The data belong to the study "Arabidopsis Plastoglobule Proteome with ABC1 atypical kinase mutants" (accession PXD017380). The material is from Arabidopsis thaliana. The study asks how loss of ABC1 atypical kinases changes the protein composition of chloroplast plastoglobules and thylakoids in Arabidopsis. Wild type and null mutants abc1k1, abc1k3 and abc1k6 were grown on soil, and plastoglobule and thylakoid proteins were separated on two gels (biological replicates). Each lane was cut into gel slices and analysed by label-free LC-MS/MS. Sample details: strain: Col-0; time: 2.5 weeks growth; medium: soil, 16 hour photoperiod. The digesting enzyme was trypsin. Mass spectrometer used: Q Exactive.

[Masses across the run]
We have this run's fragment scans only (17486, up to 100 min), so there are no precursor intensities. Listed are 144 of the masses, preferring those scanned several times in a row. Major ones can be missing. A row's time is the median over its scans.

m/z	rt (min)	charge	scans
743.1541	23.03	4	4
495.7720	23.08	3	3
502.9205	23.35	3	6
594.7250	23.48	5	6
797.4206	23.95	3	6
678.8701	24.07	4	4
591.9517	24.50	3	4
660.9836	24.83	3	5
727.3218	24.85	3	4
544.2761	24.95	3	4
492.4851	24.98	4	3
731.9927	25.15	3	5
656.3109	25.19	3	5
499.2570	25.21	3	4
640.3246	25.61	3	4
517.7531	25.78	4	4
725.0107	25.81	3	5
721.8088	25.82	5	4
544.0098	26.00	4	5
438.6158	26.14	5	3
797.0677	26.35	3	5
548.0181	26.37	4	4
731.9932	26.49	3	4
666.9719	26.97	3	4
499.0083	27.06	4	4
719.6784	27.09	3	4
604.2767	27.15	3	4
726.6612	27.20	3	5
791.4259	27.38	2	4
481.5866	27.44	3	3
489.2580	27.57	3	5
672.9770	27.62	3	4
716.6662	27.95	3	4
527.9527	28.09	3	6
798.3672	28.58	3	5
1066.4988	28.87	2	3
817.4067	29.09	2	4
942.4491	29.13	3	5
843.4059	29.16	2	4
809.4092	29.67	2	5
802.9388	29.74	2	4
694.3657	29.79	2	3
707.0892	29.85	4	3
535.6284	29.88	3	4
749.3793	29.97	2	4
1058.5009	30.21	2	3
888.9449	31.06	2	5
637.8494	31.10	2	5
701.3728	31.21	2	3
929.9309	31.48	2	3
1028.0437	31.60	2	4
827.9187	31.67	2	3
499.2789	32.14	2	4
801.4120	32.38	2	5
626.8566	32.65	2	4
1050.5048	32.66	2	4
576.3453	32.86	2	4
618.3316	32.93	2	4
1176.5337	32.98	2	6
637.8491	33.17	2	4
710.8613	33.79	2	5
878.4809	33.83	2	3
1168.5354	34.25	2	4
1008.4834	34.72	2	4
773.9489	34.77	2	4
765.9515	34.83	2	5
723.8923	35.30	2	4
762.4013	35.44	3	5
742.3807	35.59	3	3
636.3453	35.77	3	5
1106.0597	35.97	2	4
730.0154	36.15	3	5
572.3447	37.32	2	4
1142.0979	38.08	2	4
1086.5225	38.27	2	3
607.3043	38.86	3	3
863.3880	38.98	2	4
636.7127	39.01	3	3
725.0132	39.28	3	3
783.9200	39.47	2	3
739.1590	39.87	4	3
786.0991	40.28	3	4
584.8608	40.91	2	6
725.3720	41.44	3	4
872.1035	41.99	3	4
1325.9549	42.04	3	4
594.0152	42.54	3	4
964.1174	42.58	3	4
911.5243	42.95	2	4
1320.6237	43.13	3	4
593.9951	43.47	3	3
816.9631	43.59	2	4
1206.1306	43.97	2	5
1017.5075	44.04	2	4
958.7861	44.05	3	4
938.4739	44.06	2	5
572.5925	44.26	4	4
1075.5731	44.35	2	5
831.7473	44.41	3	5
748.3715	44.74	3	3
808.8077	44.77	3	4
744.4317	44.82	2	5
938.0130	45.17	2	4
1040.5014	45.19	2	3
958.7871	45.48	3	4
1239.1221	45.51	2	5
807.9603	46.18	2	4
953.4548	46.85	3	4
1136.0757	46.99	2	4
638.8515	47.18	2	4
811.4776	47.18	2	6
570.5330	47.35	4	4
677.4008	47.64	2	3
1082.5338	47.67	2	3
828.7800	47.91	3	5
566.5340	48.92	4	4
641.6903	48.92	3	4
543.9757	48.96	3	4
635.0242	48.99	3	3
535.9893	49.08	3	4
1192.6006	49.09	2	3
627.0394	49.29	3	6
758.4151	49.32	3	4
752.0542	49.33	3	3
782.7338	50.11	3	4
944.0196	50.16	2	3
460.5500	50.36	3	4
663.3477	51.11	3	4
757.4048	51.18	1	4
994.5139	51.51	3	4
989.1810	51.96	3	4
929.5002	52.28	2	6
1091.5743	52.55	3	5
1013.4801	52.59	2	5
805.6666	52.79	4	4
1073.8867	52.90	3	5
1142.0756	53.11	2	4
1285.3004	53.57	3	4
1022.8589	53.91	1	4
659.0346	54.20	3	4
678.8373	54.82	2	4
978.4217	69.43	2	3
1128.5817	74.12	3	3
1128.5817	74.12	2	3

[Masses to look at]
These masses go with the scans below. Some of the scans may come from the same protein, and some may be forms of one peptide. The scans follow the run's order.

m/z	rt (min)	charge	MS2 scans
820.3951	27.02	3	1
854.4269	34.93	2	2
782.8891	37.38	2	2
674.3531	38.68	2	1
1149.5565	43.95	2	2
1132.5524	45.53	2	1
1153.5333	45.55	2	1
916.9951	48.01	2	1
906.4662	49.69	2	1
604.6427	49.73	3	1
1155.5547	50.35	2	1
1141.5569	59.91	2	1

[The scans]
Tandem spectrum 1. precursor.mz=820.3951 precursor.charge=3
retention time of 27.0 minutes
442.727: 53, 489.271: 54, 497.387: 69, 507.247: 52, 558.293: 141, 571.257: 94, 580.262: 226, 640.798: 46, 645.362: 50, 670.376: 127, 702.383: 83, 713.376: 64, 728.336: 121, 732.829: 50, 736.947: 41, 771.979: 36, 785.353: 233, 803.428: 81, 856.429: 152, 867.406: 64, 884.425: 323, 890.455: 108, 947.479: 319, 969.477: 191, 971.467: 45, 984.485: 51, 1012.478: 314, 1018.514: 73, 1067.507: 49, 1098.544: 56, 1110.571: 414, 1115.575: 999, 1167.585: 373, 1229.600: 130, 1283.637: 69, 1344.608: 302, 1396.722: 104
Fragment assignments: y4 489.271 | y12(2+) 558.293 | b12-H2O(2+) 571.257 | b12(2+) 580.262 | y6 645.362 | y7 702.383 | b8 728.336 | b9 785.353 | y8 803.428 | a10 856.429 | b10-NH3 867.406 | b10 884.425 | y9 890.455 | y10 947.479 | a11 984.485 | b11 1012.478 | y11 1018.514 | y12-NH3 1098.544 | y12 1115.575 | y13 1229.600 | y14-NH3 1283.637 | b14 1344.608
Leading candidate: RDVAGGGDGVQM(ox)ANPAGSTGGVNLDK (99%)
Source protein: Syntaxin-121 (SYP121, Q9ZSD4)

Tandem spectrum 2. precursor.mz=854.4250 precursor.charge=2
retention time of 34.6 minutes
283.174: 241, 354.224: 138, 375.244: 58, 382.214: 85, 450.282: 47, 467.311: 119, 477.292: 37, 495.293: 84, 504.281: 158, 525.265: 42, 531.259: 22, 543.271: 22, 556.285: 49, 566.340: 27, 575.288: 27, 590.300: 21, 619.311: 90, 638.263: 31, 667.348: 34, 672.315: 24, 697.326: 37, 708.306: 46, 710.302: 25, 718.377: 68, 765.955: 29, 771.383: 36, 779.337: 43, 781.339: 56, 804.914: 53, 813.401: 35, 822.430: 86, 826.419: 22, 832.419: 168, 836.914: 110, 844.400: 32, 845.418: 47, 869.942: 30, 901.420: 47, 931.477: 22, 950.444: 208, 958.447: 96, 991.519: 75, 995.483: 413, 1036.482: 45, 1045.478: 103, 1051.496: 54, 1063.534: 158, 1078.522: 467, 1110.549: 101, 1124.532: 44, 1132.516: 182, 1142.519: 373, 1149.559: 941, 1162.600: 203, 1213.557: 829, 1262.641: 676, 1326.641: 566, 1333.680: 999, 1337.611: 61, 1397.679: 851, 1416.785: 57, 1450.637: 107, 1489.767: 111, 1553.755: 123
Fragment assignments: b5 382.214 | b6 495.293 | y4 504.281 | y5 619.311 | y6 718.377 | p-CH4SO(2+) 822.430 | y7 832.419 | p-H2O(2+) 845.418 | y8 995.483 | y9-CH4SO 1078.522 | y9 1142.519 | y10-CH4SO 1149.559 | y10 1213.557 | y11-CH4SO 1262.641 | y11 1326.641 | y12-CH4SO 1333.680 | y12 1397.679 | y14-CH4SO 1489.767 | y14 1553.755
Leading candidate: GPGVALAM(ox)YNVDESIR (99%)
Source protein: Isocitrate dehydrogenase [NADP], chloroplastic/mitochondrial (At5g14590, Q8LPJ5)

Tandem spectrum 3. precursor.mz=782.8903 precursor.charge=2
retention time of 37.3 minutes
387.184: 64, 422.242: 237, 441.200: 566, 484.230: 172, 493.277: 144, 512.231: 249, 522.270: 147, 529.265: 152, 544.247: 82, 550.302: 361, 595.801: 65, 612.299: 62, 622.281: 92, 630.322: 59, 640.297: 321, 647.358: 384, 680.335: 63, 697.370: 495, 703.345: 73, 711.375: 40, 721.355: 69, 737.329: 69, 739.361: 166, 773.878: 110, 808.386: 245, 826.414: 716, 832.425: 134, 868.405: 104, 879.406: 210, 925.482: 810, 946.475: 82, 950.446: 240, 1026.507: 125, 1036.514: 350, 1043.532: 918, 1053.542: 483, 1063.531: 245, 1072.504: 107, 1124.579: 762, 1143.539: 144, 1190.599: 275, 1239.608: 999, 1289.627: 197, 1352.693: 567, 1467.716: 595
Fragment assignments: y3 422.242 | b4 441.200 | y4 493.277 | y5 550.302 | a6 612.299 | b6-H2O 622.281 | b6 640.297 | y6 697.370 | a7 711.375 | b7-H2O 721.355 | b7 739.361 | p-H2O(2+) 773.878 | y7 826.414 | b8 868.405 | y8 925.482 | y9-NH3 1036.514 | y9 1053.542 | b10 1072.504 | y10 1124.579 | b11 1143.539 | y11 1239.608 | y12 1352.693 | y13 1467.716
Leading candidate: PDLDAQVEFGAFQK (99%)
Source protein: Photosystem II CP47 reaction center protein (psbB, P56777)

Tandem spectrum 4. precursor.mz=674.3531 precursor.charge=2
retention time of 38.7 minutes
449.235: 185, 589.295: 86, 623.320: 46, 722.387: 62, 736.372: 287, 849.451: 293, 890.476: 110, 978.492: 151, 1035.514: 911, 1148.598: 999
Fragment assignments: y4 589.295 | y6 849.451 | y7 978.492 | y8 1035.514 | y9 1148.598
Leading candidate: AQLGEIFE(cam)LDR (50%) / AQLGEIFELD(cam)R (25%)
The site of the modification is ambiguous.
Source protein: Photosystem II CP47 reaction center protein (psbB, P56777), if the peptide is right

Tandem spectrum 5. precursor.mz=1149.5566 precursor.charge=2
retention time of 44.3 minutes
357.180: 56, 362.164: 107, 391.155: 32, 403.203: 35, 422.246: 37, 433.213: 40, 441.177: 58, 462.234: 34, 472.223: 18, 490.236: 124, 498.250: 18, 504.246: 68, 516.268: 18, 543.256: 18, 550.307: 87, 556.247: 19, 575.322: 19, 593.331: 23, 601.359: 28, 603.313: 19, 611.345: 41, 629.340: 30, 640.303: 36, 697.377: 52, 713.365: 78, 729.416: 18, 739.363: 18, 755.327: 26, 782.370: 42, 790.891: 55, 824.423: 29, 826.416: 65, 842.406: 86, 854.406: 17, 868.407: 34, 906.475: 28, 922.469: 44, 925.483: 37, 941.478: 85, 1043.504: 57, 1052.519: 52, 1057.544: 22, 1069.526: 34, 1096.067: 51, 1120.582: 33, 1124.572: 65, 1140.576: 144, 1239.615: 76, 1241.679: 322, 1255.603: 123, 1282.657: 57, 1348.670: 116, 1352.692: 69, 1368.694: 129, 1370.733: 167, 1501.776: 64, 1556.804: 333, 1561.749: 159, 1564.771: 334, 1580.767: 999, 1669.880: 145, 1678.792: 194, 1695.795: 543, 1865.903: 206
Fragment assignments: none made
Leading candidate: no confident match

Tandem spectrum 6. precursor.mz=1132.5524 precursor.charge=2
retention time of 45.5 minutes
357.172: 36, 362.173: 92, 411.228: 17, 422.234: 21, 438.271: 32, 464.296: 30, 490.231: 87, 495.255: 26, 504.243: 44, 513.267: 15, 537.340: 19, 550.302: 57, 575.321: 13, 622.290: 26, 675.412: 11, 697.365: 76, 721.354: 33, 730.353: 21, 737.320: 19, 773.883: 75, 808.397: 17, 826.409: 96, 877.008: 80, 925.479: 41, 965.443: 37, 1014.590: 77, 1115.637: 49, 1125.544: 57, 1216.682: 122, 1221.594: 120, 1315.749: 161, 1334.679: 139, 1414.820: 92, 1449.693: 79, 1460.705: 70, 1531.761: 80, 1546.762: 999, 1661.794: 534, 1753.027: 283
Compared with scan 3, this peptide measures about 699.32 Da heavier. Shared peaks include scan 3's y3, y5, y6, y7 and y8.
Fragment assignments: b3 362.173 | y3 422.234 | b5 490.231 | int. QVEF 504.243 | y5 550.302 | int. PDLD(-h2o)AQ 622.290 | y6 697.365 | y14(2+) 773.883 | y7-H2O 808.397 | y7 826.409 | y8 925.479 | y11 1221.594 | y12 1334.679 | y13 1449.693 | y14 1546.762 | y15 1661.794
Leading candidate: DVFAGIDPDLD(-h2o)AQVEFGAFQK (85%)
Source protein: Photosystem II CP47 reaction center protein (psbB, P56777)

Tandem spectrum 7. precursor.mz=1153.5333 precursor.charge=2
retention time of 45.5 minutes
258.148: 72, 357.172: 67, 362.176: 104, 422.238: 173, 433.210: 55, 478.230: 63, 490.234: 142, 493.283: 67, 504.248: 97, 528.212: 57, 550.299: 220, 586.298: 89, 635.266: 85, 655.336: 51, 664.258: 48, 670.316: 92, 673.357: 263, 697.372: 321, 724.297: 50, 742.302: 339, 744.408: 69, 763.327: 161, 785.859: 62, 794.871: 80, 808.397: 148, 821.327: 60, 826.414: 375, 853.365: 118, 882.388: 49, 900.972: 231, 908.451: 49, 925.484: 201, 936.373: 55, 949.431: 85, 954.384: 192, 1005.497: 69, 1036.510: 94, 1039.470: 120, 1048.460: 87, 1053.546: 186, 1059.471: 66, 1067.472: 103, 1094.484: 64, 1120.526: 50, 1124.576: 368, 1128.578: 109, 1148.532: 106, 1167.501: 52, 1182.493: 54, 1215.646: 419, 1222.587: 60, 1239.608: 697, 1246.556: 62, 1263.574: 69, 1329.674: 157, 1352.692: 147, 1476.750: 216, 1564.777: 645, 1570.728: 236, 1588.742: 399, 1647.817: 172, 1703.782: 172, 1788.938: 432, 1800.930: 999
Against scan 6, the neutral mass is about 41.96 Da heavier. The peaks in common include scan 6's b3, b5, y3, y5, y6, y7 and y8. Moved by the same mass: that scan's y15 to 1703.782.
Fragment assignments: y2-NH3 258.148 | b3 362.176 | y3 422.238 | b4 433.210 | b5 490.234 | y4 493.283 | int. QVEF 504.248 | y5 550.299 | y6 697.372 | b7-H2O 724.297 | b7 742.302 | y7-H2O 808.397 | y7 826.414 | y8-NH3 908.451 | y8 925.484 | b9-H2O 936.373 | b9 954.384 | y9-NH3 1036.510 | a10 1039.470 | y9 1053.546 | b10 1067.472 | y10 1124.576 | b11 1182.493 | y11-NH3 1222.587 | y11 1239.608 | y12 1352.692 | y14 1564.777 | y15 1703.782
Leading candidate: DVFAGIDPDLDAQVEFGAFQK with an aluminium ion in place of three protons (+23.958 Da); the site is not settled (90%)
Source protein: Photosystem II CP47 reaction center protein (psbB, P56777)

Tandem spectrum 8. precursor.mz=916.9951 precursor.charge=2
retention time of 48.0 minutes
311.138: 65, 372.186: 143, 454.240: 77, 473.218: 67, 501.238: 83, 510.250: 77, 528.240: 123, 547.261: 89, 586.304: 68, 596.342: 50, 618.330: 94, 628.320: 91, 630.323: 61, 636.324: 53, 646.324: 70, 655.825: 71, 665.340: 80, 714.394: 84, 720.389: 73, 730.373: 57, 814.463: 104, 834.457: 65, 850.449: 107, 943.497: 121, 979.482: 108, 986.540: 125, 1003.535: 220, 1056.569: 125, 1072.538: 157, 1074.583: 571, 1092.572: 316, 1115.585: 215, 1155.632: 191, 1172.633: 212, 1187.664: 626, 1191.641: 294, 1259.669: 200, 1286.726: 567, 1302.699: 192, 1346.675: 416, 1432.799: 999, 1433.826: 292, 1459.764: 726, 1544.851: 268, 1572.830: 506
Fragment assignments: b6 547.261 | b7-H2O 628.320 | b13(2+) 630.323 | b7 646.324 | b15(2+) 730.373 | b10 986.540 | y9 1003.535 | y10-H2O 1056.569 | y10 1074.583 | b11 1115.585 | y11 1187.664 | y12 1286.726 | b14 1346.675 | y13 1433.826 | b15 1459.764 | a16 1544.851 | b16 1572.830
Leading candidate: GDGGLFVLAREGSSLLEL (99%)
Source protein: Probable plastid-lipid-associated protein 3, chloroplastic (PAP3, O82291)

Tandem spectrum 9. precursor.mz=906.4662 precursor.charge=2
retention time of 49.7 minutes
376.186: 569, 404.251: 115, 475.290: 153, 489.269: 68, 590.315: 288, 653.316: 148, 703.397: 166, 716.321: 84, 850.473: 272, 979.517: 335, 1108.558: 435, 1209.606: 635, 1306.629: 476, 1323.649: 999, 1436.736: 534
Fragment assignments: b3 376.186 | y4 404.251 | y5 475.290 | b4 489.269 | y6 590.315 | y12-H2O(2+) 653.316 | y7 703.397 | y8 850.473 | y9 979.517 | y10 1108.558 | y11 1209.606 | y12-NH3 1306.629 | y12 1323.649 | y13 1436.736
Leading candidate: DLFLNTEEFIDAVASK (90%)
Source protein: Isocitrate dehydrogenase [NADP], chloroplastic/mitochondrial (At5g14590, Q8LPJ5)

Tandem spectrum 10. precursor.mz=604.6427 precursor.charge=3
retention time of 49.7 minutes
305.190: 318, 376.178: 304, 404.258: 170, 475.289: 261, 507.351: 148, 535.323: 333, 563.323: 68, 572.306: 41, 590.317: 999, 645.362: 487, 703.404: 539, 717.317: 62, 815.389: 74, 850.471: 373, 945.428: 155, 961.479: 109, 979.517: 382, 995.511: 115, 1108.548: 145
Same neutral mass as scan 9, in a different charge state and at about the same time. Recurring here: scan 9's y4, y5, y6, y7, y8, y9 and y10.
Fragment assignments: y4 404.258 | y5 475.289 | y6-H2O 572.306 | y6 590.317 | y7 703.404 | b7-H2O 815.389 | y8 850.471 | b8-NH3 945.428 | y9 979.517 | y10 1108.548
Leading candidate: DLFLNTEEFIDAVASK (90%)
Source protein: Isocitrate dehydrogenase [NADP], chloroplastic/mitochondrial (At5g14590, Q8LPJ5)

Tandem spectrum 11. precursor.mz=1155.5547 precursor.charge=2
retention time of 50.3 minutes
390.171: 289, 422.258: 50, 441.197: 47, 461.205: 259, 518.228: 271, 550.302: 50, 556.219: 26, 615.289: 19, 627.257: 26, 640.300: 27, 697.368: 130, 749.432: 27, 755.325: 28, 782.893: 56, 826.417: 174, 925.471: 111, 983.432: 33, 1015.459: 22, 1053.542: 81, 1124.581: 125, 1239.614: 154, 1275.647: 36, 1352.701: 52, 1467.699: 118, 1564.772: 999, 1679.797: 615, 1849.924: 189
Against scan 7, the neutral mass is about 4.04 Da heavier. Recurring here: that scan's y6, y7, y8, y9, y10, y11, y12 and y14.
Fragment assignments: b3 390.171 | b4 461.205 | b5 518.228 | y5 550.302 | int. PDLDAQ 640.300 | y6 697.368 | y14(2+) 782.893 | y7 826.417 | y8 925.471 | y9 1053.542 | y10 1124.581 | y11 1239.614 | y12 1352.701 | y13 1467.699 | y14 1564.772 | y15 1679.797 | y17 1849.924
Leading candidate: (fo)-DVFAGIDPDLDAQVEFGAFQK (90%)
Source protein: Photosystem II CP47 reaction center protein (psbB, P56777)

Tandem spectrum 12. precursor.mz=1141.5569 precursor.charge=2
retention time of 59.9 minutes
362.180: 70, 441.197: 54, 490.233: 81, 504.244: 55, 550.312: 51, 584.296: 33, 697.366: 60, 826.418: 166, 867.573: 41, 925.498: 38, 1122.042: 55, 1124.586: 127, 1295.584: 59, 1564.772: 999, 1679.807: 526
Compared with scan 6, the neutral mass is about 18.01 Da heavier. Recurring here: scan 6's b5, y6 and y7. Shifted by that mass: scan 6's y14 to 1564.772, y15 to 1679.807.
Fragment assignments: b5 490.233 | y6 697.366 | y7 826.418 | y10 1124.586 | y14 1564.772 | y15 1679.807
Leading candidate: DVFAGIDPDLDAQVEFGAFQK (90%)
Source protein: Photosystem II CP47 reaction center protein (psbB, P56777)

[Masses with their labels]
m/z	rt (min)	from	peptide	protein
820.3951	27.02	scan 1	RDVAGGGDGVQM(ox)ANPAGSTGGVNLDK	SYP121
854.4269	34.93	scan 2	GPGVALAM(ox)YNVDESIR	At5g14590
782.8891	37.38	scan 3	PDLDAQVEFGAFQK	psbB
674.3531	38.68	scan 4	AQLGEIFE(cam)LDR (only a guess)	psbB, if the peptide is right
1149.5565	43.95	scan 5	unknown	-
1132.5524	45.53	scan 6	DVFAGIDPDLD(-h2o)AQVEFGAFQK	psbB
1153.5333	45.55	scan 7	DVFAGIDPDLDAQVEFGAFQK and an aluminium ion in place of three protons (+23.958 Da), position not fixed by the fragments	psbB
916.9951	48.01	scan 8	GDGGLFVLAREGSSLLEL	PAP3
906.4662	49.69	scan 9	DLFLNTEEFIDAVASK	At5g14590
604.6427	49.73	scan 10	DLFLNTEEFIDAVASK	At5g14590
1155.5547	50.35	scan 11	(fo)-DVFAGIDPDLDAQVEFGAFQK	psbB
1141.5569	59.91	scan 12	DVFAGIDPDLDAQVEFGAFQK	psbB

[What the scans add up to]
- Scans 2, 9 and 10: 2 peptides of Isocitrate dehydrogenase [NADP], chloroplastic/mitochondrial (At5g14590, Q8LPJ5). These scans cover residues 246-261 and 459-474 of its 485 residues.
- Scans 3, 6, 7, 11 and 12: 2 peptides of Photosystem II CP47 reaction center protein (psbB, P56777). These scans cover residues 477-497 of its 508 residues. Scan 4 may belong here too.